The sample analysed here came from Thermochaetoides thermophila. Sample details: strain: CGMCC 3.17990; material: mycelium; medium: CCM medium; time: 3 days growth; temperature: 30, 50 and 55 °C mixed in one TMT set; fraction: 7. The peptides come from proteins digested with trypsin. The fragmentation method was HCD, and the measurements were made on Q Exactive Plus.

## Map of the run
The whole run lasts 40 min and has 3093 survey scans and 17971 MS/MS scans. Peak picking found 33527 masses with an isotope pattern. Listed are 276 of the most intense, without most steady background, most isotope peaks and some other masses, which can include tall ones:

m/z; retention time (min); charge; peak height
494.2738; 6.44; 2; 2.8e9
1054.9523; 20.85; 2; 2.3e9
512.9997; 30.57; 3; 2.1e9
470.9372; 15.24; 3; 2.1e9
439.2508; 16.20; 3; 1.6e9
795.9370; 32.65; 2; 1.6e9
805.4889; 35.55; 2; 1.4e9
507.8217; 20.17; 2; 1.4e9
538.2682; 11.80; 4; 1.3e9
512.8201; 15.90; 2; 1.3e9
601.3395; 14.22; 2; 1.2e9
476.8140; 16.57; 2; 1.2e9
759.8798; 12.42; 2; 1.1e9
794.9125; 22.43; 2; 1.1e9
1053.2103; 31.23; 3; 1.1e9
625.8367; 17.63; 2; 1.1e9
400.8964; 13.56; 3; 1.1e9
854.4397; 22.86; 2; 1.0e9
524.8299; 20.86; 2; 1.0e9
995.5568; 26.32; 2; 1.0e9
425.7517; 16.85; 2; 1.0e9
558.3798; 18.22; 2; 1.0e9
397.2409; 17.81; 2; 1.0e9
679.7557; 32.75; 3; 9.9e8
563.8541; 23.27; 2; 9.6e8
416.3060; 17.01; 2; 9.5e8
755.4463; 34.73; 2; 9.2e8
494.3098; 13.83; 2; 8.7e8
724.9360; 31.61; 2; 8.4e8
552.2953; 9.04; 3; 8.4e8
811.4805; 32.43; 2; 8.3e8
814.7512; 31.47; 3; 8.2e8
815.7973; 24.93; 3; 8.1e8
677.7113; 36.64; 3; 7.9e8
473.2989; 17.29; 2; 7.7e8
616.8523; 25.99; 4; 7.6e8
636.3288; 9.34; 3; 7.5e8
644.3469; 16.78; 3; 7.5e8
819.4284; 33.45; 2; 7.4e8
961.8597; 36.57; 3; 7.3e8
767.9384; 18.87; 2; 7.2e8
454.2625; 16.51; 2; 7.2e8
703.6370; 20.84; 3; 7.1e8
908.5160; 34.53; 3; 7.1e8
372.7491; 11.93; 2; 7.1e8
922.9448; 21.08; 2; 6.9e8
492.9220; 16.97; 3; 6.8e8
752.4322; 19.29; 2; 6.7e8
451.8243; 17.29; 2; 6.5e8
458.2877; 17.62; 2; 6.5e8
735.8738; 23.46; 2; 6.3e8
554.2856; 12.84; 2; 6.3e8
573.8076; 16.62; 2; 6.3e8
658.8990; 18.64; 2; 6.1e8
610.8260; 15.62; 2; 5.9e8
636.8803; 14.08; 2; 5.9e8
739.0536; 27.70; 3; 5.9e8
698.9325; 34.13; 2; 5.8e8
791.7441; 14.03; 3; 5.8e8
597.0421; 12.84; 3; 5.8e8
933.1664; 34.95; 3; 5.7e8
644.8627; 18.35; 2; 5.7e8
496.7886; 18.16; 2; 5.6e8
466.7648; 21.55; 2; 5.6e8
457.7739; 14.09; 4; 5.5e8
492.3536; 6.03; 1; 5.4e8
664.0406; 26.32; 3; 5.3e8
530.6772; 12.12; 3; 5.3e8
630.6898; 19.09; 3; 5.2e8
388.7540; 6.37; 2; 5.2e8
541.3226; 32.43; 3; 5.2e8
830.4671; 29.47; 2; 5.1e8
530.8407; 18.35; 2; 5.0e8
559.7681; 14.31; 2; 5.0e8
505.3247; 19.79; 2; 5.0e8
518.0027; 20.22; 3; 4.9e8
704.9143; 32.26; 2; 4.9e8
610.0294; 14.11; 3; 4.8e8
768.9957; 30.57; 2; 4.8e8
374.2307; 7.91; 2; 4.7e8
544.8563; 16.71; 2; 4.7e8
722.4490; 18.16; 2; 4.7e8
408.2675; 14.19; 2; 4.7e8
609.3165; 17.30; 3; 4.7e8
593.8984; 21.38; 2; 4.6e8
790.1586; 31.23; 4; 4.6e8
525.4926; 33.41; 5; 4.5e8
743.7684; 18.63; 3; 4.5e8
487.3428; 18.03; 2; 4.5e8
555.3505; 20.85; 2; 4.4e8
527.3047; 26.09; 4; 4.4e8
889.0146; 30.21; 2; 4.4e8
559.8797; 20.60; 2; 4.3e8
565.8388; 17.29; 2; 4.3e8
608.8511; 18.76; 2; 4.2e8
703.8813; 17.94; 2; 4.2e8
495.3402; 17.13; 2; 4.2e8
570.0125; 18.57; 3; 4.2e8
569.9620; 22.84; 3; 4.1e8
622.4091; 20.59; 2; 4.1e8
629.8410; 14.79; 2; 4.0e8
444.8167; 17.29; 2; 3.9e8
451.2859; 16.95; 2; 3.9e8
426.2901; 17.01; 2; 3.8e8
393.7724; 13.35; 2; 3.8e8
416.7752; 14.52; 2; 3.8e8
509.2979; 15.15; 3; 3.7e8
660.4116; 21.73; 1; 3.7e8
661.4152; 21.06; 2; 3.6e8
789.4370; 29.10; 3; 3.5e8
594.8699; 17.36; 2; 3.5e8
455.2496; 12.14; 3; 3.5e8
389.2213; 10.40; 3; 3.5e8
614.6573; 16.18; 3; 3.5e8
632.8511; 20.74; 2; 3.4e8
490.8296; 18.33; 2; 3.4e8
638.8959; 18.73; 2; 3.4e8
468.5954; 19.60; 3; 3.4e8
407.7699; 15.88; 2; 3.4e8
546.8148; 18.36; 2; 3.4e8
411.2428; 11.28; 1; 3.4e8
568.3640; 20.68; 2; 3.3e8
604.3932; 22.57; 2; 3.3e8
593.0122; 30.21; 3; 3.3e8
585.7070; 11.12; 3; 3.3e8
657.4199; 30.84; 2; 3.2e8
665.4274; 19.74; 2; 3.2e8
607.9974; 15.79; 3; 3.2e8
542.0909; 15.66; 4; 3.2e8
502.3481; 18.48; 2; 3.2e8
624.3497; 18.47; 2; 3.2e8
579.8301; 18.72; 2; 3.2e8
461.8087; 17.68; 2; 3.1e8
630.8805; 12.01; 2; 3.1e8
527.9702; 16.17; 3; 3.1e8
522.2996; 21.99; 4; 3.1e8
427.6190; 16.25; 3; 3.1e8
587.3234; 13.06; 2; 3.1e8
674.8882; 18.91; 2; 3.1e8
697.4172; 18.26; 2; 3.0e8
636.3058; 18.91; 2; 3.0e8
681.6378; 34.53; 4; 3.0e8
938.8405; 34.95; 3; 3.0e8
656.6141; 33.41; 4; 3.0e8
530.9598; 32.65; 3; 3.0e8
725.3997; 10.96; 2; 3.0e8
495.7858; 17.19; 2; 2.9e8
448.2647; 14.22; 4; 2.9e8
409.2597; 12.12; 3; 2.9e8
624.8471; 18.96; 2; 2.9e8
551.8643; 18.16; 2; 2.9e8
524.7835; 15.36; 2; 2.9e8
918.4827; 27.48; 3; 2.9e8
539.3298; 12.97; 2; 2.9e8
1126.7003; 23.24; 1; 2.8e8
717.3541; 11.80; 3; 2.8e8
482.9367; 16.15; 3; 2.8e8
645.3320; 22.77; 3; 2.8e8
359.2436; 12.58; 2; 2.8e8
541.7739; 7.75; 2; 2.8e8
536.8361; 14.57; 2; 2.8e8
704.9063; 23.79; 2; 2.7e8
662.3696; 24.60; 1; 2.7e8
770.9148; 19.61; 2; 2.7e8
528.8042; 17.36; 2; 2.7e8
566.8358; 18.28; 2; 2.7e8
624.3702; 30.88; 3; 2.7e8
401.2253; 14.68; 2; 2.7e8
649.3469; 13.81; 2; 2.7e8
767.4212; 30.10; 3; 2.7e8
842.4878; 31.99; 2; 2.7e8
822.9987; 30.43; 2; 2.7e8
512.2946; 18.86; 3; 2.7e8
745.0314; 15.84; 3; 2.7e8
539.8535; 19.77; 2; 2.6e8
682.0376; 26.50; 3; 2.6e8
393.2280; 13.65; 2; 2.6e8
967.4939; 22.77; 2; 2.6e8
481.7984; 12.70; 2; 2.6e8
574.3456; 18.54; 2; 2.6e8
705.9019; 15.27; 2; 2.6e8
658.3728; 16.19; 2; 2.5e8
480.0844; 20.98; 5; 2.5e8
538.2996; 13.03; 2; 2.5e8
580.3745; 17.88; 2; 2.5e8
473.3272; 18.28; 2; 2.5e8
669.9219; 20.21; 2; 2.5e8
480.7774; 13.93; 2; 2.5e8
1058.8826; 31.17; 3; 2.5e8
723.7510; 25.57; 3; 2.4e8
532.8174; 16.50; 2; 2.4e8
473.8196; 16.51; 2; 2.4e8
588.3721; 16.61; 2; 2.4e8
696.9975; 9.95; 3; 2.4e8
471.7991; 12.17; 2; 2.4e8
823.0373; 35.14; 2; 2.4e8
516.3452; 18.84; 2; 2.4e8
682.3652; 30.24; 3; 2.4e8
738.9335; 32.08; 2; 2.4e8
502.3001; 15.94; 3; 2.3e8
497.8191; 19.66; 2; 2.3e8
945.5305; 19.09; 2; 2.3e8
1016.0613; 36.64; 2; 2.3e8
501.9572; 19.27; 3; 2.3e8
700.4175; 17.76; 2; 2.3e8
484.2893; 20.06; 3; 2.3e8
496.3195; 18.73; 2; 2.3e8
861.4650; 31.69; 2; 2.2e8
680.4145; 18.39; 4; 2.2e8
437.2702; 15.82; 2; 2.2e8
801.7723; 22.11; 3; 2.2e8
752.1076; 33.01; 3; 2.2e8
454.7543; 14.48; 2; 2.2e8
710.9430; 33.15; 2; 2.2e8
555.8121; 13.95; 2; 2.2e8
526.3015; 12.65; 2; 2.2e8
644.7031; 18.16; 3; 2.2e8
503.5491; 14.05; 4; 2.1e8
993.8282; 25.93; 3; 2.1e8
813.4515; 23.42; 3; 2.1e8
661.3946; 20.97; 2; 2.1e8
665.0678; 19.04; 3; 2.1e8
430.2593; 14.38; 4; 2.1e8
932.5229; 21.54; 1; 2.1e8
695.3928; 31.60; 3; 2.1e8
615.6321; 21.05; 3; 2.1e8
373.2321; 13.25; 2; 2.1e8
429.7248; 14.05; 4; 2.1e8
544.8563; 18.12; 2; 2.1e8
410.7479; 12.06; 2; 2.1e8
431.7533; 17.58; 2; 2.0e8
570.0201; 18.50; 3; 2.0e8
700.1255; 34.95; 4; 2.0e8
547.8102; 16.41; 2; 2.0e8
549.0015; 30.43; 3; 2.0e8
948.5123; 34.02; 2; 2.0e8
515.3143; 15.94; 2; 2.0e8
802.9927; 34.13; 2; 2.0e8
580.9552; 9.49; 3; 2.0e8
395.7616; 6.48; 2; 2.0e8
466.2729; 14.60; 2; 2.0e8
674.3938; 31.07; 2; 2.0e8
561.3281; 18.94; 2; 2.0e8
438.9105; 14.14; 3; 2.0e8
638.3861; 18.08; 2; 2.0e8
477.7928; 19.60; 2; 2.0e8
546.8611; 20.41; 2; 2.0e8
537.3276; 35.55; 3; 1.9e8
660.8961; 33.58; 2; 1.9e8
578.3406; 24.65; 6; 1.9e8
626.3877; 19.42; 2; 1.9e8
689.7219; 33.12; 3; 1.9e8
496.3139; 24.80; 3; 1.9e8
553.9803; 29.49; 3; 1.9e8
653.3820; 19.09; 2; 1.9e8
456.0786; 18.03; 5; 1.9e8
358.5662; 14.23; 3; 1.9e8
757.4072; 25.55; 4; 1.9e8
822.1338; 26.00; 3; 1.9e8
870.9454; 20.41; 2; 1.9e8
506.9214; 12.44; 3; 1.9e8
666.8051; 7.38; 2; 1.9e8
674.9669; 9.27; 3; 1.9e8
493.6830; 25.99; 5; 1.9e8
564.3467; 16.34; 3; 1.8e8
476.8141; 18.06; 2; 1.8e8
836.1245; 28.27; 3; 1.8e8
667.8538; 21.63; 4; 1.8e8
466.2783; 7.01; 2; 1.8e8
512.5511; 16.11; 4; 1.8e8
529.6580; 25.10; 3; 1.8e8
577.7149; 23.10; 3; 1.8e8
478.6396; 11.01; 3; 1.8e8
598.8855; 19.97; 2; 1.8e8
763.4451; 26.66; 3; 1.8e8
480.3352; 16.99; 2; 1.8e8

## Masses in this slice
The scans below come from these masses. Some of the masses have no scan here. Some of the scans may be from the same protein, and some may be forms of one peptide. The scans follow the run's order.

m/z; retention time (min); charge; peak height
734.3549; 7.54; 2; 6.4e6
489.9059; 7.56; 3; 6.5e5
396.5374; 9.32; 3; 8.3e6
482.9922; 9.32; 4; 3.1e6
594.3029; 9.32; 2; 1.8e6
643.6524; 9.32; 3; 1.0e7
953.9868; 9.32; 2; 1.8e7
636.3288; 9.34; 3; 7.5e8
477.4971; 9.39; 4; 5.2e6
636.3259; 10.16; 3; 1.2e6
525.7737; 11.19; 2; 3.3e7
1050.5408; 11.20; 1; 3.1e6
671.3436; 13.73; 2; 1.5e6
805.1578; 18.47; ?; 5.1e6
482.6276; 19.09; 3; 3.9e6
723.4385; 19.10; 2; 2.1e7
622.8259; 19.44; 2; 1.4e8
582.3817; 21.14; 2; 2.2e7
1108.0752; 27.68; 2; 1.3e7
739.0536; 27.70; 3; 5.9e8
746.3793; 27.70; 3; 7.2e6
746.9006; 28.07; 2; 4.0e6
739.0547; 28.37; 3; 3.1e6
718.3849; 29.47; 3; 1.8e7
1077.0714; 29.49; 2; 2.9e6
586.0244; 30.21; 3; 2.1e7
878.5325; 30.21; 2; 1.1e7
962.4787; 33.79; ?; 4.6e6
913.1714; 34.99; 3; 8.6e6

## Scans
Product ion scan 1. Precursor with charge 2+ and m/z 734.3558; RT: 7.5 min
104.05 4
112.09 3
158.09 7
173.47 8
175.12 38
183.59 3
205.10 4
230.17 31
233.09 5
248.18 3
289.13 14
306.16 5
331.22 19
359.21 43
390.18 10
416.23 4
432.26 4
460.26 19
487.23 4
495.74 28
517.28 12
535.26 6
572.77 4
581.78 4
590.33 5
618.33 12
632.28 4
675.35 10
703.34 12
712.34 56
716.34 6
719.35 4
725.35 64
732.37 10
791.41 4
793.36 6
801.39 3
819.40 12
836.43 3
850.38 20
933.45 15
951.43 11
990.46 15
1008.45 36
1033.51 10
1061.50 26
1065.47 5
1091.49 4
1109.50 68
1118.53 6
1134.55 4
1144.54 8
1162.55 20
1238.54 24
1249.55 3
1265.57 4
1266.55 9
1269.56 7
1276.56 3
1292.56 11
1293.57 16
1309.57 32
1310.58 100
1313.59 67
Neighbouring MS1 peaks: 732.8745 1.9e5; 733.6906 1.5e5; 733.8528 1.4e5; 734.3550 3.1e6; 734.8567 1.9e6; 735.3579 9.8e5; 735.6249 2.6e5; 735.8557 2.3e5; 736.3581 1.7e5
Top candidate: [+229.1629]-ETGTGGSNGATMR (0.99)
From: Peroxidase (CTHT_0054130, G0SBM7, Chaetomium thermophilum)
Peak identities: y(12) at 1109.50; parent-H2O++ at 725.35; b(1) at 359.21; y(1) at 175.12; y(11) at 1008.45; intact tag at 230.17; b(10) at 1061.50; b(11) at 1162.55; y(9) at 850.38; b(2) at 460.26; a(1) at 331.22; b(9) at 990.46; b(8) at 933.45; y(2)-NH3 at 289.13; b(4) at 618.33; b(7) at 819.40; b(3) at 517.28; y(10) at 951.43; b(5) at 675.35; b(6) at 732.37; y(3)-NH3 at 390.18; a(10) at 1033.51; b(11)-H2O at 1144.54; y(1)-NH3 at 158.09; y(8) at 793.36; y(5) at 535.26; y(2) at 306.16; a(4) at 590.33; internal-TM at 233.09; y(12)-H2O at 1091.49; internal-TM-CO at 205.10; a(7) at 791.41; a(11) at 1134.55; a(2) at 432.26; y(6)-NH3 at 632.28; imm. M at 104.05; imm. R-NH3 at 112.09; b(12)-NH3 at 1276.56; b(7)-H2O at 801.39

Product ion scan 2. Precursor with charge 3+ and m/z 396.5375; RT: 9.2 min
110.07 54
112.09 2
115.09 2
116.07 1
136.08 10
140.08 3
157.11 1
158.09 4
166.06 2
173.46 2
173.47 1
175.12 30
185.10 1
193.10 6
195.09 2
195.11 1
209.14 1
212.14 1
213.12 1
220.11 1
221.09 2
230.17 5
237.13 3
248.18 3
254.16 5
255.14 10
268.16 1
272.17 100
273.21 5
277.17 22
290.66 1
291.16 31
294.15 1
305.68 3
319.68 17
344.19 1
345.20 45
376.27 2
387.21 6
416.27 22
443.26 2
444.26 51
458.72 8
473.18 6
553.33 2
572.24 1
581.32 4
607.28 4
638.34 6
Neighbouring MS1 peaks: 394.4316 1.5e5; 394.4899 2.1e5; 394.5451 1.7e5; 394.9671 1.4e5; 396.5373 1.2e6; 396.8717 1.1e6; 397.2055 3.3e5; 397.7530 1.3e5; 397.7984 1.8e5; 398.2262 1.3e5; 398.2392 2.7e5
Top candidate: [+229.1629]-DVHGYDPR (0.99)
From: General negative regulator of transcription subunit 4 (CTHT_0043390, G0S8U0, Chaetomium thermophilum)
Peak identities: y(2) at 272.17; imm. H at 110.07; b(2) at 444.26; b(1) at 345.20; b(3)++ at 291.16; y(1) at 175.12; a(2) at 416.27; b(4)++ at 319.68; imm. Y at 136.08; y(2)-NH3 at 255.14; b(6)++ at 458.72; internal-GY-CO at 193.10; internal-HGYD at 473.18; b(4) at 638.34; intact tag at 230.17; y(2)-H2O at 254.16; b(3) at 581.32; y(1)-NH3 at 158.09; y(5) at 607.28; internal-VH at 237.13; a(3) at 553.33; internal-GY at 221.09; imm. R-NH3 at 112.09; internal-HG at 195.09; y(1)-H2O at 157.11; internal-VHG at 294.15; internal-VH-CO at 209.14

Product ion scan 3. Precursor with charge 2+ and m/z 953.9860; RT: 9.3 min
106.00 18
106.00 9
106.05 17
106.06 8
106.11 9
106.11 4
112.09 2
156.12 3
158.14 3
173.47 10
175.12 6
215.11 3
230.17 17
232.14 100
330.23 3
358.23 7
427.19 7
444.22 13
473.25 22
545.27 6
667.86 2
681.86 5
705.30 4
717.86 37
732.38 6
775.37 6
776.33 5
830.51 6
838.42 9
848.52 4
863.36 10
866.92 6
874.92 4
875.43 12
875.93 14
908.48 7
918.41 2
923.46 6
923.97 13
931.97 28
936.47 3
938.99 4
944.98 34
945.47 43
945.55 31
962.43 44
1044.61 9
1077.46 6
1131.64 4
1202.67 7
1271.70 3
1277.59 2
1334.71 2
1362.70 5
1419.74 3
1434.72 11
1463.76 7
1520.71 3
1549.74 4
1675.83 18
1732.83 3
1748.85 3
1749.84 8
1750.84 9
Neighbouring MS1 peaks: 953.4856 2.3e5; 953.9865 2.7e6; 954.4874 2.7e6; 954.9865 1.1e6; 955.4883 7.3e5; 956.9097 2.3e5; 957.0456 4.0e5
Top candidate: [+229.1629]-QDK[+229.1629]DVSAC[+57.0215]TPDGR (0.99)
From: Peroxidase (CTHT_0054130, G0SBM7, Chaetomium thermophilum)
Peak identities: y(2) at 232.14; y(9) at 962.43; parent-NH3++ at 945.47; y(11)++ at 717.86; parent-H2O++ at 944.98; b(4) at 945.55; b(2) at 473.25; b(11) at 1675.83; intact tag at 230.17; y(4) at 444.22; y(11) at 1434.72; y(8) at 863.36; b(5) at 1044.61; b(11)++ at 838.42; b(9) at 1463.76; y(4)-NH3 at 427.19; b(1) at 358.23; b(7) at 1202.67; y(12)++ at 775.37; b(9)++ at 732.38; y(1) at 175.12; y(10) at 1077.46; b(3) at 830.51; y(5) at 545.27; b(8)++ at 681.86; b(8) at 1362.70; y(7) at 776.33; y(6) at 705.30; b(6) at 1131.64; y(12) at 1549.74; y(2)-NH3 at 215.11; a(1) at 330.23; a(8) at 1334.71; imm. R-NH3 at 112.09

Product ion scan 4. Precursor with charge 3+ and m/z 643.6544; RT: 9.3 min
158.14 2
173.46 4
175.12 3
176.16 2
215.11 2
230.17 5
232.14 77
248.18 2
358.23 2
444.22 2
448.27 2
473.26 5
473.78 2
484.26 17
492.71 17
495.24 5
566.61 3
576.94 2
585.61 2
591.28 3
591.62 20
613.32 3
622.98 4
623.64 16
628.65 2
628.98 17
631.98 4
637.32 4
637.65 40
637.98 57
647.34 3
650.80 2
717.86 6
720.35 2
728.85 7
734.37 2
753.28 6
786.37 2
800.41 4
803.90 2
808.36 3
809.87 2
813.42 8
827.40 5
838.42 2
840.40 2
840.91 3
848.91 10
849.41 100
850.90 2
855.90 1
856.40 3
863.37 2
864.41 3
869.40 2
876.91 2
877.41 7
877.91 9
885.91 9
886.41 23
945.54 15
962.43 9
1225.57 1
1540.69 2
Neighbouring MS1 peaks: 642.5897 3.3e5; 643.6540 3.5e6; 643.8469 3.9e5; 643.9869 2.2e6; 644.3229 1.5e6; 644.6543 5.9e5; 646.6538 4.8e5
Relative to scan 3, the neutral mass is about 21.98 Da heavier. Shared peaks include scan 3's b(1), b(2), y(1), y(2), y(4), y(8) and y(9). Shifted by that mass, divided by the ion's charge: scan 3's b(11)++ to 849.41, y(11)++ to 728.85, y(12)++ to 786.37.
Top candidate: [+229.1629]-QDK[+229.1629]DVSAC[+57.0215]TPDGR with a sodium ion in place of a proton (+21.982 Da); the site is not settled (0.90)
From: Peroxidase (CTHT_0054130, G0SBM7, Chaetomium thermophilum)
Peak identities: b(11)++ at 849.41; y(2) at 232.14; parent-NH3+++ at 637.98; parent-H2O+++ at 637.65; b(4)++ at 484.26; y(9) at 962.43; y(11)++ at 728.85; intact tag at 230.17; b(2) at 473.26; y(1) at 175.12; b(11)-H2O++ isotope at 840.91; b(11)-H2O++ at 840.40; y(4) at 444.22; y(11)-NH3++ at 720.35; b(9)-H2O++ at 734.37; y(2)-NH3 at 215.11; b(1) at 358.23; y(8) at 863.37; b(12)-NH3++ at 869.40; y(12)++ at 786.37

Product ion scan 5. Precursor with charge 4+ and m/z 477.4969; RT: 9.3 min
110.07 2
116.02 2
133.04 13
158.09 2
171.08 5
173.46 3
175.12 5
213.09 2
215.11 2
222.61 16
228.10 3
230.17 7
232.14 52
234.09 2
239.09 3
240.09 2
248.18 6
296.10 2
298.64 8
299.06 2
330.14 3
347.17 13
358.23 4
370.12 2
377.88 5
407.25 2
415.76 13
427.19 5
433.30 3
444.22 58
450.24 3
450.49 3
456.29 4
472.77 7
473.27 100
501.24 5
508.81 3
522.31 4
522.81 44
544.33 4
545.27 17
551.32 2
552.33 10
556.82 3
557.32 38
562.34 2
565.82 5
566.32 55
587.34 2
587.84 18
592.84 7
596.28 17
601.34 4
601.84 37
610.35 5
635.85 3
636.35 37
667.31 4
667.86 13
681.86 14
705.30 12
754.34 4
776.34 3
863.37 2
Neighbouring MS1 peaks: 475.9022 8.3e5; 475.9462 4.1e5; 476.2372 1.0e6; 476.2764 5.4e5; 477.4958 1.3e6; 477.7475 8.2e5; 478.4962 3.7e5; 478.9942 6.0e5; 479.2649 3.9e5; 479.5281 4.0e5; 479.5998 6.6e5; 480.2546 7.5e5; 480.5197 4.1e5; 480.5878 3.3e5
Same neutral mass as scan 3, at another charge and at about the same time. Shared peaks include scan 3's b(8)++, y(1), y(2), y(4), y(5), y(6), y(7) and y(8).
Top candidate: [+229.1629]-QDK[+229.1629]DVSAC[+57.0215]TPDGR (0.99)
From: Peroxidase (CTHT_0054130, G0SBM7, Chaetomium thermophilum)
Peak identities: b(4)++ at 473.27; y(4) at 444.22; b(6)++ at 566.32; y(2) at 232.14; b(5)++ at 522.81; b(6)-H2O++ at 557.32; b(7)++ at 601.84; y(5) at 545.27; y(4)++ at 222.61; b(8)++ at 681.86; y(3) at 347.17; b(3)++ at 415.76; imm. C(cam) at 133.04; y(6) at 705.30; intact tag at 230.17; b(7)-H2O++ at 592.84; y(4)-NH3 at 427.19; y(1) at 175.12; b(1) at 358.23; y(3)-NH3 at 330.14; y(7) at 776.34; y(2)-NH3 at 215.11; y(1)-NH3 at 158.09; y(8) at 863.37; b(3)-NH3++ at 407.25; internal-PD at 213.09

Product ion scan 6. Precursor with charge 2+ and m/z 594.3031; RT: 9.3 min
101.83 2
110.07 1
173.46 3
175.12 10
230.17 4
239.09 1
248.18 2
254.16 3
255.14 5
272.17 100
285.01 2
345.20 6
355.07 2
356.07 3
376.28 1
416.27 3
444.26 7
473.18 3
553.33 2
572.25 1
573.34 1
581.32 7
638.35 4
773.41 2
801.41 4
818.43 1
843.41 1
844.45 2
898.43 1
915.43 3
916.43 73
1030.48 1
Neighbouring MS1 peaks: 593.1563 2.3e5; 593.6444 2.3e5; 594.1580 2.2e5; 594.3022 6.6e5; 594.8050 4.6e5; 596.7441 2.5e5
The same neutral mass as scan 2, at another charge and at about the same time. The peaks in common include scan 2's b(1), b(2), b(3), b(4), y(1) and y(2).
Top candidate: [+229.1629]-DVHGYDPR (0.99)
From: General negative regulator of transcription subunit 4 (CTHT_0043390, G0S8U0, Chaetomium thermophilum)
Peak identities: y(2) at 272.17; b(6) at 916.43; y(1) at 175.12; b(2) at 444.26; b(3) at 581.32; b(1) at 345.20; y(2)-NH3 at 255.14; intact tag at 230.17; b(5) at 801.41; b(4) at 638.35; internal-HGYD at 473.18; y(2)-H2O at 254.16; a(2) at 416.27; a(3) at 553.33; a(5) at 773.41; b(6)-H2O at 898.43; imm. H at 110.07; y(7) at 843.41

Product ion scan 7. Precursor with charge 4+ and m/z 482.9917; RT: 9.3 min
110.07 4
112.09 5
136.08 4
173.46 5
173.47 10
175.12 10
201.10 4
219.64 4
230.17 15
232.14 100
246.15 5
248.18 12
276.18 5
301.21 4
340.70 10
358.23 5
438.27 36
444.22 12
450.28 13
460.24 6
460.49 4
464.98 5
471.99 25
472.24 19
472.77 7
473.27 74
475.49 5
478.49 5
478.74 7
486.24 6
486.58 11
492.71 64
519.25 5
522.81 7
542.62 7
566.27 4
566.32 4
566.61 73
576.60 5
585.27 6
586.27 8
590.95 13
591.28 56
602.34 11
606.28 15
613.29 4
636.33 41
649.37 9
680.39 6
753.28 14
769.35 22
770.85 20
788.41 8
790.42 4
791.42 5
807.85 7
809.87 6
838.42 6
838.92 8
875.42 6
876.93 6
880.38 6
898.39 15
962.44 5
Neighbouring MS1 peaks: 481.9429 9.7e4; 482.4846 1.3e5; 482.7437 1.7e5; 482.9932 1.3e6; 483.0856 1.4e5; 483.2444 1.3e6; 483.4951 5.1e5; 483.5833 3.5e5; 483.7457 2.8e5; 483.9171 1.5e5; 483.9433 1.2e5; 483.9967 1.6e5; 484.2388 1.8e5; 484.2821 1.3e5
The same neutral mass as scan 4, in a different charge state and at about the same time. A modification may sit on another residue here, which would move the fragments between the two sites. Shared peaks include scan 4's b(1), y(1) and y(2).
Top candidate: [+229.1629]-QDK[+229.1629]DVSAC[+57.0215]TPDGR plus a sodium ion in place of a proton (+21.982 Da), site not determined (0.90)
From: Peroxidase (CTHT_0054130, G0SBM7, Chaetomium thermophilum)
Peak identities: y(2) at 232.14; b(4)++ at 473.27; y(9)++ at 492.71; intact tag at 230.17; y(1) at 175.12; parent-NH3++++ at 478.74; b(5)++ at 522.81; y(11)+++ at 486.24; b(1) at 358.23; parent-H2O++++ at 478.49; imm. R-NH3 at 112.09; b(6)++ at 566.32

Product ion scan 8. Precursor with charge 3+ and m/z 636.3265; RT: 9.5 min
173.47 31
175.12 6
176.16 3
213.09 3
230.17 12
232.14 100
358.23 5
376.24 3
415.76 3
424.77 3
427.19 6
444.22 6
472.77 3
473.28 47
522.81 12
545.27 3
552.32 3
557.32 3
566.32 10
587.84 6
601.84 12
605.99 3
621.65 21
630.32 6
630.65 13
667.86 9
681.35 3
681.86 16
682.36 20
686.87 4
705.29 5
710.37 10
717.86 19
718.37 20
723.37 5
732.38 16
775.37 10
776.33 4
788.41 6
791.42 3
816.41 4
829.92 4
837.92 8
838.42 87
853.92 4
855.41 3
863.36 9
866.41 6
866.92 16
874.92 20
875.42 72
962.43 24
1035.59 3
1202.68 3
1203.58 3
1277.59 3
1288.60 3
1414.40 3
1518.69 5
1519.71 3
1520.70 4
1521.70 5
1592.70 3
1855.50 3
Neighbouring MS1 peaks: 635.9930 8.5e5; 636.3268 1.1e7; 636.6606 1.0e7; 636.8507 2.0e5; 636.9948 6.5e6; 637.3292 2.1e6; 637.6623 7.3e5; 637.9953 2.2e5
The same neutral mass as scan 3, at another charge and at about the same time. The peaks in common include that scan's y(4), y(5), y(6), y(7), y(8), y(9), y(11)++ and y(12)++.
Top candidate: [+229.1629]-QDK[+229.1629]DVSAC[+57.0215]TPDGR (0.99)
From: Peroxidase (CTHT_0054130, G0SBM7, Chaetomium thermophilum)
Peak identities: y(2) at 232.14; b(11)++ at 838.42; b(4)++ at 473.28; y(9) at 962.43; b(8)++ isotope at 682.36; y(11)++ isotope at 718.37; y(11)++ at 717.86; b(8)++ at 681.86; b(9)++ at 732.38; parent-NH3+++ at 630.65; b(7)++ at 601.84; b(5)++ at 522.81; intact tag at 230.17; b(6)++ at 566.32; y(12)++ at 775.37; y(8) at 863.36; parent-H2O+++ at 630.32; y(4) at 444.22; y(1) at 175.12; y(4)-NH3 at 427.19; b(9)-H2O++ at 723.37; b(1) at 358.23; y(6) at 705.29; y(7) at 776.33; y(5) at 545.27; b(3)++ at 415.76; b(6)-H2O++ at 557.32; b(7) at 1202.68; internal-PD at 213.09

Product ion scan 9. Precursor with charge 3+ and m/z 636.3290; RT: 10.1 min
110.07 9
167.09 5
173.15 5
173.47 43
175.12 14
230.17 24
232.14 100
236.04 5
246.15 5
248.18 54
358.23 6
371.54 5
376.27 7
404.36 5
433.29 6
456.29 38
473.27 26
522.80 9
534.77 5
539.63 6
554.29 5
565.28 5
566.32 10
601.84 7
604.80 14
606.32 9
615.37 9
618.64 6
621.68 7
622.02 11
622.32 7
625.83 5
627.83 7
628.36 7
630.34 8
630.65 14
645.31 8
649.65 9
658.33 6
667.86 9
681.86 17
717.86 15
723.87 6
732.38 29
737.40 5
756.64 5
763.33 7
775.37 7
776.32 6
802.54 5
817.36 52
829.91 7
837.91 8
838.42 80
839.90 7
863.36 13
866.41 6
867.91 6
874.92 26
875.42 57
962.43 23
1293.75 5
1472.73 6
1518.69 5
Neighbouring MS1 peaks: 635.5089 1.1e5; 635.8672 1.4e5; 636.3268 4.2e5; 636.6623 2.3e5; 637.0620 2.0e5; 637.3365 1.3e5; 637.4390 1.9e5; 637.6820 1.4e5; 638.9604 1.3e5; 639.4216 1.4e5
Same neutral mass as scan 5, in a different charge state. Recurring here: that scan's b(5)++, b(6)++, b(7)++, b(8)++, y(1), y(2), y(7) and y(8).
Top candidate: [+229.1629]-QDK[+229.1629]DVSAC[+57.0215]TPDGR (0.99)
From: Peroxidase (CTHT_0054130, G0SBM7, Chaetomium thermophilum)
Peak identities: y(2) at 232.14; b(11)++ at 838.42; b(9)++ at 732.38; b(4)++ at 473.27; intact tag at 230.17; y(9) at 962.43; b(8)++ at 681.86; y(11)++ at 717.86; y(1) at 175.12; parent-NH3+++ at 630.65; y(8) at 863.36; b(6)++ at 566.32; b(5)++ at 522.80; b(11)-NH3++ at 829.91; b(7)++ at 601.84; y(12)++ at 775.37; b(9)-NH3++ at 723.87; y(7) at 776.32; b(1) at 358.23

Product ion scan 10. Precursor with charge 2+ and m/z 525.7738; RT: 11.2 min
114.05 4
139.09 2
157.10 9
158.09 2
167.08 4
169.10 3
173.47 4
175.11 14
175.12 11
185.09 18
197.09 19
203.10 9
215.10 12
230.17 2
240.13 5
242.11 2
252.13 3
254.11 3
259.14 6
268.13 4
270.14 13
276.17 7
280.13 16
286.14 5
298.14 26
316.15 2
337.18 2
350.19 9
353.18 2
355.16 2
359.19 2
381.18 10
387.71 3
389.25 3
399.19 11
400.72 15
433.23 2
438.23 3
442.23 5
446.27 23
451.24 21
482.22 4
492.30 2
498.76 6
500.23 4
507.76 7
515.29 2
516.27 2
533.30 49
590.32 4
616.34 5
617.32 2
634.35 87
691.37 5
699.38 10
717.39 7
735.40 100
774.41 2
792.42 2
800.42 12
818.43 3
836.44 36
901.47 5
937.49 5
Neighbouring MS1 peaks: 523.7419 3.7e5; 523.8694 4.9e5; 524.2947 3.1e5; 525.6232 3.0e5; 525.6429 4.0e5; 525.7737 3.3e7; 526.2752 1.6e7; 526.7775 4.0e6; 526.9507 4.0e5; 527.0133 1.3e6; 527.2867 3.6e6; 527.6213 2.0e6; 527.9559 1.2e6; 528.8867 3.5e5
Top candidate: [+42.0106]-ATTTTSGLTR (0.99)
From: Vacuolar protein sorting-associated protein 74 (CTHT_0017380, G0S2I8, Chaetomium thermophilum)
Peak identities: y(7) at 735.40; y(6) at 634.35; y(5) at 533.30; y(8) at 836.44; b(3)-H2O at 298.14; y(4) at 446.27; b(2)-H2O at 197.09; internal-TT-H2O at 185.09; internal-TT-CO at 175.11; b(2) at 215.10; b(4)-H2O at 399.19; y(1) at 175.12; internal-TT at 203.10; y(2) at 276.17; y(7)-H2O at 717.39; y(2)-NH3 at 259.14; y(9) at 937.49; y(6)-H2O at 616.34; b(1) at 114.05; b(5)-H2O at 500.23; y(3) at 389.25; y(8)-H2O at 818.43; b(3) at 316.15; y(6)-NH3 at 617.32; y(1)-NH3 at 158.09; y(5)-H2O at 515.29; y(5)-NH3 at 516.27; internal-TSGL at 359.19

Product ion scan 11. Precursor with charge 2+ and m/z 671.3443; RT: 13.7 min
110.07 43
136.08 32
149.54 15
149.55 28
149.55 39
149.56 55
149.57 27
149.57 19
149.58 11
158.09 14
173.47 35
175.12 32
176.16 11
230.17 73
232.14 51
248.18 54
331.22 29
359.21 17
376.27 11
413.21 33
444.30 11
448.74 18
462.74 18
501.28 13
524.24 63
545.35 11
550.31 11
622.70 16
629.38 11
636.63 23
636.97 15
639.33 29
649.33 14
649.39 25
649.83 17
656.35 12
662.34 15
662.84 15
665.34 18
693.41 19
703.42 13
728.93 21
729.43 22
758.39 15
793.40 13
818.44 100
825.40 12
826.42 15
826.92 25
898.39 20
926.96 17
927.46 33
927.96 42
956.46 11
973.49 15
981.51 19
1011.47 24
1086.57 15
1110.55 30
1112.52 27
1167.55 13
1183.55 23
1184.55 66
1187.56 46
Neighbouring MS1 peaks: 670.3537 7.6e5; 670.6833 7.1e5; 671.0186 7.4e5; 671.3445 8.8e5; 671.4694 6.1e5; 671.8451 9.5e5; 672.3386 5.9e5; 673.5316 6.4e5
Top candidate: [+229.1629]-TLTSADYEGR (0.99)
From: alpha-glucosidase (CTHT_0064960, G0SG42, Chaetomium thermophilum)
Peak identities: b(6) at 818.44; intact tag at 230.17; y(4) at 524.24; y(2) at 232.14; imm. Y at 136.08; y(1) at 175.12; b(8) at 1110.55; b(1) at 331.22; y(9) at 1011.47; y(8) at 898.39; b(7) at 981.51; parent-H2O++ isotope at 662.84; parent-H2O++ at 662.34; y(1)-NH3 at 158.09; b(5) at 703.42; b(3) at 545.35; b(2) at 444.30

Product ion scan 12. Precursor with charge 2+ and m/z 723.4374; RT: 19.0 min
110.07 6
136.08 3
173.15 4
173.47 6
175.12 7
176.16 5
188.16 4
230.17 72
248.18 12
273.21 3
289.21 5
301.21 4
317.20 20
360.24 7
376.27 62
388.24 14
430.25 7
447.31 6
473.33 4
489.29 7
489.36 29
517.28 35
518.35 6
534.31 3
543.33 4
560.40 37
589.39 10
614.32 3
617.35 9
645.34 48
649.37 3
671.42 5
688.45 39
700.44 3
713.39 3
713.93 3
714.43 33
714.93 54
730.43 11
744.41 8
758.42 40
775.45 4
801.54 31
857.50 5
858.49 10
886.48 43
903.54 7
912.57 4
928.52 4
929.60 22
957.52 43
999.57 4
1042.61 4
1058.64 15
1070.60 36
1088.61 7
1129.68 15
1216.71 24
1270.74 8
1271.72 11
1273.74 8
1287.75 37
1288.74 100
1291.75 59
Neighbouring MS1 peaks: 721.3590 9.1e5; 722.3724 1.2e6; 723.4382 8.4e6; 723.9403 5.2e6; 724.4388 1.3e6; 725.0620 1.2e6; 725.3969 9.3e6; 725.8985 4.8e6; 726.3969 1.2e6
Top candidate: [+229.1629]-SAEQLQALK[+229.1629] (0.99)
From: Uncharacterized protein (CTHT_0012340, G0S149, Chaetomium thermophilum)
Peak identities: intact tag at 230.17; y(1) at 376.27; parent-NH3++ at 714.93; b(4) at 645.34; b(6) at 886.48; b(7) at 957.52; b(5) at 758.42; y(4) at 688.45; y(3) at 560.40; b(8) at 1070.60; b(3) at 517.28; parent-H2O++ at 714.43; y(5) at 801.54; y(2) at 489.36; y(6) at 929.60; b(1) at 317.20; y(8) at 1129.68; y(7) at 1058.64; b(2) at 388.24; a(5) at 730.43; a(6) at 858.49; a(4) at 617.35; a(3) at 489.29; a(2) at 360.24; a(1) at 289.21; y(4)-NH3 at 671.42; y(6)-NH3 at 912.57; a(8) at 1042.61

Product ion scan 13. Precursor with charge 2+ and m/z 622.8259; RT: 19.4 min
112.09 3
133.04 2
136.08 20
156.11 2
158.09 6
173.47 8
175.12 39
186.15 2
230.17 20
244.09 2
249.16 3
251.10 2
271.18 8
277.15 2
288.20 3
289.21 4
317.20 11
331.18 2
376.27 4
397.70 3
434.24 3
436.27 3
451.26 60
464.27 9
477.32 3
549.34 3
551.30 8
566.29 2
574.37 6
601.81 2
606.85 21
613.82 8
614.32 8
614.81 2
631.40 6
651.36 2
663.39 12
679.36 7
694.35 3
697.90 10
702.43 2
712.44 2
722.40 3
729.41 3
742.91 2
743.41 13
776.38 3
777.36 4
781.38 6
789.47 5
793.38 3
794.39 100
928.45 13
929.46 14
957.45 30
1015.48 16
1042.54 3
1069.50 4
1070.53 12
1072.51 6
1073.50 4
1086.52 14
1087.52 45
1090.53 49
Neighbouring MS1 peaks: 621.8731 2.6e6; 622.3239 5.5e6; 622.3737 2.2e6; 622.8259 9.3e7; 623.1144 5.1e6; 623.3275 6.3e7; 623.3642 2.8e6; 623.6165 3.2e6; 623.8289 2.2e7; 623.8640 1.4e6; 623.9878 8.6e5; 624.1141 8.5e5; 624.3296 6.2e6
Top candidate: [+229.1629]-SFSQDYLR (0.99)
From: Putative high mobility group protein (CTHT_0060550, G0SF24, Chaetomium thermophilum)
Peak identities: b(5) at 794.39; y(3) at 451.26; y(1) at 175.12; b(6) at 957.45; intact tag at 230.17; imm. Y at 136.08; a(6) at 929.46; y(7) at 928.45; b(7) at 1070.53; b(1) at 317.20; b(2) at 464.27; parent-H2O++ isotope at 614.32; parent-H2O++ at 613.82; b(3) at 551.30; y(2)-NH3 at 271.18; b(4) at 679.36; y(6) at 781.38; y(1)-NH3 at 158.09; a(1) at 289.21; b(5)-NH3 at 777.36; b(5)-H2O at 776.38; a(7) at 1042.54; internal-YL-CO at 249.16; y(2) at 288.20; y(3)-NH3 at 434.24; imm. R-NH3 at 112.09; a(2) at 436.27; y(5) at 694.35; y(4) at 566.29; a(4) at 651.36; internal-YL at 277.15; internal-QD at 244.09

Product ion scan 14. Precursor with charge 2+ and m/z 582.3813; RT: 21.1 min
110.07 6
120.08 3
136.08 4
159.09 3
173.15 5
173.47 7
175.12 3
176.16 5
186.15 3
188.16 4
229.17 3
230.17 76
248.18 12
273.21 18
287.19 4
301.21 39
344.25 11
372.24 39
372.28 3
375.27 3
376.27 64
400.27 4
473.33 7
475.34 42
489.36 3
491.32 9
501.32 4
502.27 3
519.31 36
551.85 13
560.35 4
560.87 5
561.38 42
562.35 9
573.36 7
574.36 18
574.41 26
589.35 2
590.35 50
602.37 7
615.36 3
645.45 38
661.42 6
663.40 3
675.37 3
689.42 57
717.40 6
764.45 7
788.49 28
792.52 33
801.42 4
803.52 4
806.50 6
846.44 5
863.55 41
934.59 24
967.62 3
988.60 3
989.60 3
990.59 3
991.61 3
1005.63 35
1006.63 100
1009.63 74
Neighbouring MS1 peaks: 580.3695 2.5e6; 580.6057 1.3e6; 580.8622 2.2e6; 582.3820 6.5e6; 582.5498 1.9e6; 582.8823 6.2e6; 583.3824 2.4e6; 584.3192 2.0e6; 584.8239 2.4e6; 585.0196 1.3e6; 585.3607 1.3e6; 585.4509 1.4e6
Top candidate: [+229.1629]-AAFAVVK[+229.1629] (0.99)
From: alpha-glucosidase (CTHT_0064960, G0SG42, Chaetomium thermophilum)
Peak identities: intact tag at 230.17; y(1) at 376.27; b(5) at 689.42; b(4) at 590.35; y(2) at 475.34; y(6) at 863.55; b(1) at 301.21; b(2) at 372.24; y(4) at 645.45; b(3) at 519.31; y(5) at 792.52; b(6) at 788.49; y(3) at 574.41; a(1) at 273.21; a(2) at 344.25; a(4) at 562.35; a(3) at 491.32; a(5) at 661.42; imm. F at 120.08

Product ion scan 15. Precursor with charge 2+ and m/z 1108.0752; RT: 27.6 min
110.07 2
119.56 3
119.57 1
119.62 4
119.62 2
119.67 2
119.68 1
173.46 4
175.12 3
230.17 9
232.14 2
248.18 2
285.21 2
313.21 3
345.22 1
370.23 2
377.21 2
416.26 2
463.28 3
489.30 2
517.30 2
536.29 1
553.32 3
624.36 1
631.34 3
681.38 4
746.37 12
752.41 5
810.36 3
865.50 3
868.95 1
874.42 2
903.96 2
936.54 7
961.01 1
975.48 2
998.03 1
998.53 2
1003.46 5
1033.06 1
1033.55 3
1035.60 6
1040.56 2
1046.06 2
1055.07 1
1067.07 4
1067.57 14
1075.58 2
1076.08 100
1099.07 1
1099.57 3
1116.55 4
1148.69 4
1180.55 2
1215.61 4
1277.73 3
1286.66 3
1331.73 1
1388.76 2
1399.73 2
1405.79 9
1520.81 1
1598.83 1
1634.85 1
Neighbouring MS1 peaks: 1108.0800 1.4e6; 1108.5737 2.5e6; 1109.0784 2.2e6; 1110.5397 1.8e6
Top candidate: [+229.1629]-M[+15.9949]GFNDQEIVALAGAHALGR (0.99)
From: Peroxidase (CTHT_0054130, G0SBM7, Chaetomium thermophilum)
Peak identities: parent-CH4SO++ at 1076.08; b(5)-CH4SO at 746.37; y(14) at 1405.79; intact tag at 230.17; y(10) at 936.54; y(11) at 1035.60; b(7)-CH4SO at 1003.46; y(8) at 752.41; y(12) at 1148.69; y(7) at 681.38; b(9)-CH4SO at 1215.61; b(8)-CH4SO at 1116.55; y(9) at 865.50; b(5) at 810.36; b(4)-CH4SO at 631.34; y(13) at 1277.73; y(5) at 553.32; parent-NH3++ at 1099.57; y(1) at 175.12; b(10)-CH4SO at 1286.66; y(14)-NH3 at 1388.76; b(1) at 377.21; b(6)-CH4SO at 874.42; y(4) at 416.26; y(2) at 232.14; b(3)-CH4SO at 517.30; imm. H at 110.07; b(2)-CH4SO at 370.23; b(11)-CH4SO at 1399.73; b(8) at 1180.55; y(6) at 624.36; y(15) at 1520.81; y(3) at 345.22; y(16) at 1634.85; y(5)-NH3 at 536.29; parent-H2O++ at 1099.07; b(14)-CH4SO at 1598.83

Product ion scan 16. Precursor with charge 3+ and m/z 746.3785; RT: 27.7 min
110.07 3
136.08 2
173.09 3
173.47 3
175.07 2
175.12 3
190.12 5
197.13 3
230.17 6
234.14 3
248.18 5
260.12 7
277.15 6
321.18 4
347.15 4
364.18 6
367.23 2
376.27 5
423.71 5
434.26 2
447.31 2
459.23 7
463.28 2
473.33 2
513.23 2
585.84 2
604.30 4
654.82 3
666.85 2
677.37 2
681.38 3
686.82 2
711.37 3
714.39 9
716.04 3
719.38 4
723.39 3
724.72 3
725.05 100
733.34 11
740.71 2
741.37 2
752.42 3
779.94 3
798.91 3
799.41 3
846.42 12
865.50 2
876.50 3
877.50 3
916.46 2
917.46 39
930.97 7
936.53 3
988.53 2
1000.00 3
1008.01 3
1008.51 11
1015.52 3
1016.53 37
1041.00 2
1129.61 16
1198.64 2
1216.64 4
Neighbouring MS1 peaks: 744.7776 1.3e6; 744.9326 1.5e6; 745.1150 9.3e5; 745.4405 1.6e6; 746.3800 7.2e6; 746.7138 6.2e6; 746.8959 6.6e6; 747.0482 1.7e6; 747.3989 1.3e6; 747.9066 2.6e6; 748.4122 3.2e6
Top candidate: [+229.1629]-M[+15.9949]GFNDQEIVALAGAHALGR and a sodium ion in place of a proton (+21.982 Da), position not fixed by the fragments (0.40)
From: Peroxidase (CTHT_0054130, G0SBM7, Chaetomium thermophilum), if the peptide is right
Peak identities: parent-CH4SO+++ at 725.05; y(14)++ at 714.39; y(18)++ at 930.97; intact tag at 230.17; imm. H at 110.07; y(8) at 752.42; y(10) at 936.53; y(1) at 175.12; y(7) at 681.38; y(9) at 865.50; parent-NH3+++ at 740.71

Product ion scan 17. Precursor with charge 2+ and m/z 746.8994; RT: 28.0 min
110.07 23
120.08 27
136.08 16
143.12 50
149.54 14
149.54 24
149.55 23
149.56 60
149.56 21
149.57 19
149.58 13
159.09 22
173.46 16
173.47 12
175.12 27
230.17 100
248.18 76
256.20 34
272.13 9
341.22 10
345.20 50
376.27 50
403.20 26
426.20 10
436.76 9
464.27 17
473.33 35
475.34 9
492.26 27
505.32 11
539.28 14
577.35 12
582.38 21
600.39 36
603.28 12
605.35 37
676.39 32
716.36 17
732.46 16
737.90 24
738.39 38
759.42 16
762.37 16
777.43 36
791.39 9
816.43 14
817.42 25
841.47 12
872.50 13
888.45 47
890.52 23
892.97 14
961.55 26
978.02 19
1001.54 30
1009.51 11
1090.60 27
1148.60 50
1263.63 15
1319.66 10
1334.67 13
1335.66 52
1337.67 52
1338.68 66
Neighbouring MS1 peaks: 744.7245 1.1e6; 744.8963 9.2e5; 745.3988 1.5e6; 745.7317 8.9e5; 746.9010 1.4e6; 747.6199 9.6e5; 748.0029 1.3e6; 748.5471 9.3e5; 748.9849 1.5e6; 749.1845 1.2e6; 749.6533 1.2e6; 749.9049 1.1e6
Top candidate: no confident match

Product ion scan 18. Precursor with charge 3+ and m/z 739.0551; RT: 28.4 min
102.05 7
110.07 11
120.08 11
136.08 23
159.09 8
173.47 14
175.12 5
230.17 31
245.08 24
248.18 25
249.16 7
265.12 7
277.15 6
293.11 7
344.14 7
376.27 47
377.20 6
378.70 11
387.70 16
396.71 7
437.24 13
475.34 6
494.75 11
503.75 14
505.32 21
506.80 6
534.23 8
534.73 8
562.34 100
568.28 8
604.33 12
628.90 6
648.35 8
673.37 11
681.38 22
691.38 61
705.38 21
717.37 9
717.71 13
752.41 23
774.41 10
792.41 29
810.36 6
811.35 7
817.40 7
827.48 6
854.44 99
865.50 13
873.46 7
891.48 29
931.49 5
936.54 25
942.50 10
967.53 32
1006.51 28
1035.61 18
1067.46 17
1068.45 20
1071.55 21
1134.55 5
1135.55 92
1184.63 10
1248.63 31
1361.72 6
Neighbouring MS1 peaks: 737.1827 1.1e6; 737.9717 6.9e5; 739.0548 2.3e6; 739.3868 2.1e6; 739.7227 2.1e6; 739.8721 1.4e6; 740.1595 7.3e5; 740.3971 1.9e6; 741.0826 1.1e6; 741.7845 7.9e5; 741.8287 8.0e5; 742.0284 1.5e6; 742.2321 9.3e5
Same neutral mass as scan 15, at another charge. Recurring here: that scan's b(1), b(5), y(1), y(7), y(8), y(9), y(10) and y(11).
Top candidate: [+229.1629]-M[+15.9949]GFNDQEIVALAGAHALGR (0.99)
From: Peroxidase (CTHT_0054130, G0SBM7, Chaetomium thermophilum)
Peak identities: intact tag at 230.17; y(10) at 936.54; y(8) at 752.41; y(7) at 681.38; b(7) isotope at 1068.45; y(11) at 1035.61; b(7) at 1067.46; y(9) at 865.50; imm. F at 120.08; imm. H at 110.07; imm. E at 102.05; b(5) at 810.36; b(1) at 377.20; y(1) at 175.12

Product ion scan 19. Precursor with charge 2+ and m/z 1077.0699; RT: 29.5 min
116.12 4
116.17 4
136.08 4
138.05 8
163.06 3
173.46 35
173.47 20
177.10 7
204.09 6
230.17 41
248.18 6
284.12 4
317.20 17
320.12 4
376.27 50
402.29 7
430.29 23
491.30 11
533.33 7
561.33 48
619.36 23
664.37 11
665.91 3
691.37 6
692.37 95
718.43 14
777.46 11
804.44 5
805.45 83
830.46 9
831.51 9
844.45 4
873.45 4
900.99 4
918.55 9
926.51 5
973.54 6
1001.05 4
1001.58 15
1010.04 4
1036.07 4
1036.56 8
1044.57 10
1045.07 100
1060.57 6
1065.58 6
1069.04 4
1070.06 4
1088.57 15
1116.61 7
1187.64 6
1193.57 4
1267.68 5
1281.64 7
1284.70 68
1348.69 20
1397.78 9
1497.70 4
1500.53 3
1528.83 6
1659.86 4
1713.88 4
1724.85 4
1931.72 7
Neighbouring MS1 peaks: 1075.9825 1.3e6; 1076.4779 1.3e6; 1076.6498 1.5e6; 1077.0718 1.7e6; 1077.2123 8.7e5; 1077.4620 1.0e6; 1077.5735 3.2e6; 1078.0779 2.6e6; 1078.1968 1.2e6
Top candidate: [+229.1629]-SLMMLPADM[+15.9949]SLVQDK[+229.1629] (0.99)
From: Peroxidase (CTHT_0054130, G0SBM7, Chaetomium thermophilum)
Peak identities: parent-CH4SO++ at 1045.07; b(4) at 692.37; b(5) at 805.45; y(10)-CH4SO at 1284.70; y(1) at 376.27; b(3) at 561.33; intact tag at 230.17; y(3) at 619.36; b(2) at 430.29; y(10) at 1348.69; b(1) at 317.20; y(7)-CH4SO at 1001.58; b(8) at 1088.57; y(4) at 718.43; a(5) at 777.46; y(2) at 491.30; a(4) at 664.37; y(6) at 918.55; y(11)-CH4SO at 1397.78; y(5) at 831.51; a(3) at 533.33; y(8)-CH4SO at 1116.61; a(2) at 402.29; b(7) at 973.54; y(12)-CH4SO at 1528.83; y(7) at 1065.58; a(8) at 1060.57; y(9)-CH4SO at 1187.64; internal-PAD at 284.12; y(13)-CH4SO at 1659.86; b(14)-CH4SO at 1713.88

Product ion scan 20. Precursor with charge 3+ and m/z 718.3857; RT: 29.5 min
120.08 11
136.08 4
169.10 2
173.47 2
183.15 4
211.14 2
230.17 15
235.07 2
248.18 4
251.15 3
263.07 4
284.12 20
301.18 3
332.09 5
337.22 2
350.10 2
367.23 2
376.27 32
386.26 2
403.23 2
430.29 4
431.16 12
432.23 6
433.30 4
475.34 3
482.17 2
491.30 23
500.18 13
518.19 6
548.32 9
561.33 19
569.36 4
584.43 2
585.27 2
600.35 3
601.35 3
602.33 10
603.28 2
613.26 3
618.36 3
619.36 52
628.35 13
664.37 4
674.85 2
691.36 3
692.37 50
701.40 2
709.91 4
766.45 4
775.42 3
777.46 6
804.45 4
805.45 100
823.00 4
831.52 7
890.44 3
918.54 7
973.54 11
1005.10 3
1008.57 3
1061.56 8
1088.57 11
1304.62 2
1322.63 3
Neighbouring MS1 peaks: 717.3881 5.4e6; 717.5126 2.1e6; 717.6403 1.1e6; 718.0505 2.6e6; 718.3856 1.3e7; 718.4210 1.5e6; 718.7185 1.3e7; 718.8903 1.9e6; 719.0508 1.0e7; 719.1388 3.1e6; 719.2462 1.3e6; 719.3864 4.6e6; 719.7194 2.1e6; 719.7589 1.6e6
Same neutral mass as scan 19, at another charge and at about the same time. Recurring here: scan 19's b(5), b(7), b(8), y(1), y(2), y(3), y(5) and y(6).
Top candidate: [+229.1629]-SLMMLPADM[+15.9949]SLVQDK[+229.1629] (0.99)
From: Peroxidase (CTHT_0054130, G0SBM7, Chaetomium thermophilum)
Peak identities: b(5) at 805.45; y(3) at 619.36; b(4) at 692.37; y(1) at 376.27; y(2) at 491.30; internal-PAD at 284.12; b(3) at 561.33; intact tag at 230.17; internal-PADM[+15.9949] at 431.16; b(8) at 1088.57; b(7) at 973.54; y(3)-NH3 at 602.33; y(6) at 918.54; y(5) at 831.52; a(5) at 777.46; internal-PADM[+15.9949]S at 518.19; internal-DM[+15.9949]S-H2O at 332.09; b(2) at 430.29; internal-LP-CO at 183.15; a(4) at 664.37; internal-DM[+15.9949] at 263.07; y(3)-H2O at 601.35; y(3)-H2O++ at 301.18; b(10) at 1322.63; b(10)-H2O at 1304.62; internal-PA at 169.10; internal-M[+15.9949]S at 235.07; internal-LP at 211.14; y(10)++ at 674.85; internal-DM[+15.9949]S at 350.10; y(4)-NH3 at 701.40

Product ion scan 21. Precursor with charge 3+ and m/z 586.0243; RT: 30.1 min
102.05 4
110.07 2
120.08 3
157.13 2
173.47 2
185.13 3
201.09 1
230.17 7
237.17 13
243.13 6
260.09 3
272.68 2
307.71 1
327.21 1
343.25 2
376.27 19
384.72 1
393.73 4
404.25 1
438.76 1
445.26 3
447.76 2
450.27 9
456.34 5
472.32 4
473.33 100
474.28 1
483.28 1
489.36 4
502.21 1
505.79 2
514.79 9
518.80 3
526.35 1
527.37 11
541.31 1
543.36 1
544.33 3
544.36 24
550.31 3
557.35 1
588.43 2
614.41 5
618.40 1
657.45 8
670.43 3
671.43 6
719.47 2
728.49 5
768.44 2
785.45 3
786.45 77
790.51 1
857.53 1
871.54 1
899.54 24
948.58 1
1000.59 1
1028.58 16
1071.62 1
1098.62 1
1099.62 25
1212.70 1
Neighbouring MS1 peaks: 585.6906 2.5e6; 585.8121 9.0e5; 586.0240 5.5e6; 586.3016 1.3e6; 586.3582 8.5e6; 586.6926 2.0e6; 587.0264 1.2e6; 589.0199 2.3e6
Top candidate: [+229.1629]-LLASGDLEALAPK[+229.1629] (0.99)
From: Large ribosomal subunit protein mL54 (CTHT_0060210, G0SEZ2, Chaetomium thermophilum)
Peak identities: y(2) at 473.33; b(6) at 786.45; b(9) at 1099.62; b(7) at 899.54; y(3) at 544.36; y(1) at 376.27; b(8) at 1028.58; y(2)++ at 237.17; b(3) at 527.37; y(4) at 657.45; intact tag at 230.17; internal-LE at 243.13; b(5) at 671.43; b(4) at 614.41; y(5) at 728.49; b(2) at 456.34; imm. E at 102.05; internal-SGD at 260.09; internal-LA at 185.13; internal-LA-CO at 157.13; b(1) at 343.25; b(6)-H2O at 768.44; y(3)++ at 272.68; a(8) at 1000.59; y(3)-H2O at 526.35; b(10) at 1212.70; y(6) at 857.53; internal-EA at 201.09; a(7) at 871.54; a(9) at 1071.62

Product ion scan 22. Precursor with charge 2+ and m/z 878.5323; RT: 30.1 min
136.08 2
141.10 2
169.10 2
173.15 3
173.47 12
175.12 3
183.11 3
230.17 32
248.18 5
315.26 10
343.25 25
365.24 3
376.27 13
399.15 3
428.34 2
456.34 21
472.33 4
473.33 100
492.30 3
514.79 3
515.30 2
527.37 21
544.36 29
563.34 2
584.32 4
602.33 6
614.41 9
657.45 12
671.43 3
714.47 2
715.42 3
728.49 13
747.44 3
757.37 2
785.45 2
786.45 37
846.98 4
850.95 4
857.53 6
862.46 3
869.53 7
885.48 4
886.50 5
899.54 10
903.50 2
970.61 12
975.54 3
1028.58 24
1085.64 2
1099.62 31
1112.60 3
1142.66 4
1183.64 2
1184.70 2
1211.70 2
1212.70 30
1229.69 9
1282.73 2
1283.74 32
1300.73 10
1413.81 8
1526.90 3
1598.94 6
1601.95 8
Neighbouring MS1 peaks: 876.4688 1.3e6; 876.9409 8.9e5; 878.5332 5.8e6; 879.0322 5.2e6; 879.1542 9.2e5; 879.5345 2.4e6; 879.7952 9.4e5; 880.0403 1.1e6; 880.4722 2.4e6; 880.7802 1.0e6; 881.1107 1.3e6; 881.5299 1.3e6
The same neutral mass as scan 21, in a different charge state and at about the same time. Shared peaks include that scan's b(9), b(10), y(1), y(2), y(3), y(4), y(5) and y(6).
Top candidate: [+229.1629]-LLASGDLEALAPK[+229.1629] (0.99)
From: Large ribosomal subunit protein mL54 (CTHT_0060210, G0SEZ2, Chaetomium thermophilum)
Peak identities: y(2) at 473.33; b(6) at 786.45; intact tag at 230.17; b(11) at 1283.74; b(9) at 1099.62; b(10) at 1212.70; y(3) at 544.36; b(1) at 343.25; b(8) at 1028.58; b(2) at 456.34; b(3) at 527.37; y(5) at 728.49; y(1) at 376.27; y(7) at 970.61; y(4) at 657.45; y(11) at 1300.73; b(7) at 899.54; a(1) at 315.26; b(4) at 614.41; y(10) at 1229.69; y(12) at 1413.81; parent-H2O++ at 869.53; y(6) at 857.53; y(9) at 1142.66; b(5) at 671.43; internal-AP at 169.10; y(8) at 1085.64; a(2) at 428.34; internal-AP-CO at 141.10; a(10) at 1184.70

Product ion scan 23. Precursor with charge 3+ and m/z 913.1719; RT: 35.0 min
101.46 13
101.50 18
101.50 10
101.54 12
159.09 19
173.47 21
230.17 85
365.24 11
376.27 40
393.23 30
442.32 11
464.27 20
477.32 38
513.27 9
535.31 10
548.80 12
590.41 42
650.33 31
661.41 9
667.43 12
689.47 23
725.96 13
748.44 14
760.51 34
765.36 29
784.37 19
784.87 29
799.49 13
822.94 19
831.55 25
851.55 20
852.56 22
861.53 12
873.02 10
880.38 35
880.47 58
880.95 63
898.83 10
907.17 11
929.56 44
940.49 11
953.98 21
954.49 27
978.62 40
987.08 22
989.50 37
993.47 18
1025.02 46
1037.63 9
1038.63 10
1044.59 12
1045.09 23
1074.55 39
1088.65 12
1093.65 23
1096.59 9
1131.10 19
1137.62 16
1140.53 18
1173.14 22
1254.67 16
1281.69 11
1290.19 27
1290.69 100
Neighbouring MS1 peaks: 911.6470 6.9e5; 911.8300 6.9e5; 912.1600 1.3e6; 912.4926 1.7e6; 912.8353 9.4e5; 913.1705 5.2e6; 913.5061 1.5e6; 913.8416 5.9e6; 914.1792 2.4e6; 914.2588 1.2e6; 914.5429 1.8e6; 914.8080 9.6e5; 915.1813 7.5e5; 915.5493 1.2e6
Top candidate: [+229.1629]-YAADN[+0.9840]DLFFK[+229.1629]DFAAVITK[+229.1629] (0.99)
From: Peroxidase (CTHT_0054130, G0SBM7, Chaetomium thermophilum)
Peak identities: intact tag at 230.17; b(14)++ at 1025.02; y(12)++ at 929.56; y(3) at 590.41; y(7) at 978.62; y(1) at 376.27; b(15)++ at 1074.55; y(2) at 477.32; b(13)++ at 989.50; b(6) at 880.38; y(5) at 760.51; b(4) at 650.33; b(1) at 393.23; b(5) at 765.36; b(12)++ isotope at 954.49; y(6) at 831.55; y(14)++ isotope at 1045.09; y(4) at 689.47; y(8) at 1093.65; y(17)++ at 1173.14; y(13)++ at 987.08; b(12)++ at 953.98; b(2) at 464.27; b(10)++ at 822.94; b(16)++ at 1131.10; b(8) at 1140.53; b(7) at 993.47; y(16)++ at 1137.62; y(10)++ at 799.49; y(9)++ at 725.96; y(14)++ at 1044.59; a(1) at 365.24; parent-H2O+++ at 907.17; y(11)++ at 873.02; b(3) at 535.31

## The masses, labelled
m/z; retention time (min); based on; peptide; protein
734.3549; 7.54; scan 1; [+229.1629]-ETGTGGSNGATMR; Peroxidase (G0SBM7)
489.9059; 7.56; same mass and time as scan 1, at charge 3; [+229.1629]-ETGTGGSNGATMR; Peroxidase (G0SBM7)
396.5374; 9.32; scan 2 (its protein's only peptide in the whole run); [+229.1629]-DVHGYDPR; General negative regulator of transcription subunit 4 (G0S8U0) (rests on one peptide)
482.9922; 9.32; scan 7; [+229.1629]-QDK[+229.1629]DVSAC[+57.0215]TPDGR and a sodium ion in place of a proton (+21.982 Da), position not fixed by the fragments; Peroxidase (G0SBM7)
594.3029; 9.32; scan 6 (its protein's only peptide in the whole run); [+229.1629]-DVHGYDPR; General negative regulator of transcription subunit 4 (G0S8U0) (rests on one peptide)
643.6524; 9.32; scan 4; [+229.1629]-QDK[+229.1629]DVSAC[+57.0215]TPDGR plus a sodium ion in place of a proton (+21.982 Da), site not determined; Peroxidase (G0SBM7)
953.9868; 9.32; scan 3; [+229.1629]-QDK[+229.1629]DVSAC[+57.0215]TPDGR; Peroxidase (G0SBM7)
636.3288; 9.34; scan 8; [+229.1629]-QDK[+229.1629]DVSAC[+57.0215]TPDGR; Peroxidase (G0SBM7)
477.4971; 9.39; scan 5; [+229.1629]-QDK[+229.1629]DVSAC[+57.0215]TPDGR; Peroxidase (G0SBM7)
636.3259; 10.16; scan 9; [+229.1629]-QDK[+229.1629]DVSAC[+57.0215]TPDGR; Peroxidase (G0SBM7)
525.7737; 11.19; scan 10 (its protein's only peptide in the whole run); [+42.0106]-ATTTTSGLTR; Vacuolar protein sorting-associated protein 74 (G0S2I8) (rests on one peptide)
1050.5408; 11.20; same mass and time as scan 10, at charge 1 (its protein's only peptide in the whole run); [+42.0106]-ATTTTSGLTR; Vacuolar protein sorting-associated protein 74 (G0S2I8) (rests on one peptide)
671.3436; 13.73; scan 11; [+229.1629]-TLTSADYEGR; alpha-glucosidase (G0SG42)
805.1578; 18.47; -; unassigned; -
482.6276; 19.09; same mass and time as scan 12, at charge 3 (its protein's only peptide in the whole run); [+229.1629]-SAEQLQALK[+229.1629]; Uncharacterized protein (G0S149) (rests on one peptide)
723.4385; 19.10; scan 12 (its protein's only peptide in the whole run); [+229.1629]-SAEQLQALK[+229.1629]; Uncharacterized protein (G0S149) (rests on one peptide)
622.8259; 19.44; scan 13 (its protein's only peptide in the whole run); [+229.1629]-SFSQDYLR; Putative high mobility group protein (G0SF24) (rests on one peptide)
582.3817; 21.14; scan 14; [+229.1629]-AAFAVVK[+229.1629]; alpha-glucosidase (G0SG42)
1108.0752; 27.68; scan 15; [+229.1629]-M[+15.9949]GFNDQEIVALAGAHALGR; Peroxidase (G0SBM7)
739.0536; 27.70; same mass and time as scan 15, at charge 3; [+229.1629]-M[+15.9949]GFNDQEIVALAGAHALGR; Peroxidase (G0SBM7)
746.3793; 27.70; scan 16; [+229.1629]-M[+15.9949]GFNDQEIVALAGAHALGR, carrying a sodium ion in place of a proton (+21.982 Da) at an undetermined site (only a guess); Peroxidase (G0SBM7), if the peptide is right
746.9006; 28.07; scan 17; unassigned; -
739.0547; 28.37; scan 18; [+229.1629]-M[+15.9949]GFNDQEIVALAGAHALGR; Peroxidase (G0SBM7)
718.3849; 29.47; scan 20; [+229.1629]-SLMMLPADM[+15.9949]SLVQDK[+229.1629]; Peroxidase (G0SBM7)
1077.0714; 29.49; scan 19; [+229.1629]-SLMMLPADM[+15.9949]SLVQDK[+229.1629]; Peroxidase (G0SBM7)
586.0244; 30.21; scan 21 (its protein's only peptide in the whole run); [+229.1629]-LLASGDLEALAPK[+229.1629]; Large ribosomal subunit protein mL54 (G0SEZ2) (rests on one peptide)
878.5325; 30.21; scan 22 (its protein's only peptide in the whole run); [+229.1629]-LLASGDLEALAPK[+229.1629]; Large ribosomal subunit protein mL54 (G0SEZ2) (rests on one peptide)
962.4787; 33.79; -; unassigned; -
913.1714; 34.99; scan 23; [+229.1629]-YAADN[+0.9840]DLFFK[+229.1629]DFAAVITK[+229.1629]; Peroxidase (G0SBM7)

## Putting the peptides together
- Scans 1, 3, 4, 5, 7, 8, 9, 15, 18, 19, 20 and 23: 5 peptides of Peroxidase (CTHT_0054130, G0SBM7, Chaetomium thermophilum). These scans cover residues 124-136, 195-207, 225-243, 293-307 and 316-333 of its 355 residues. Scan 16 may belong here too.
- Scans 11 and 14: 2 peptides of alpha-glucosidase (CTHT_0064960, G0SG42, Chaetomium thermophilum). These scans cover residues 887-896 and 956-962 of its 977 residues.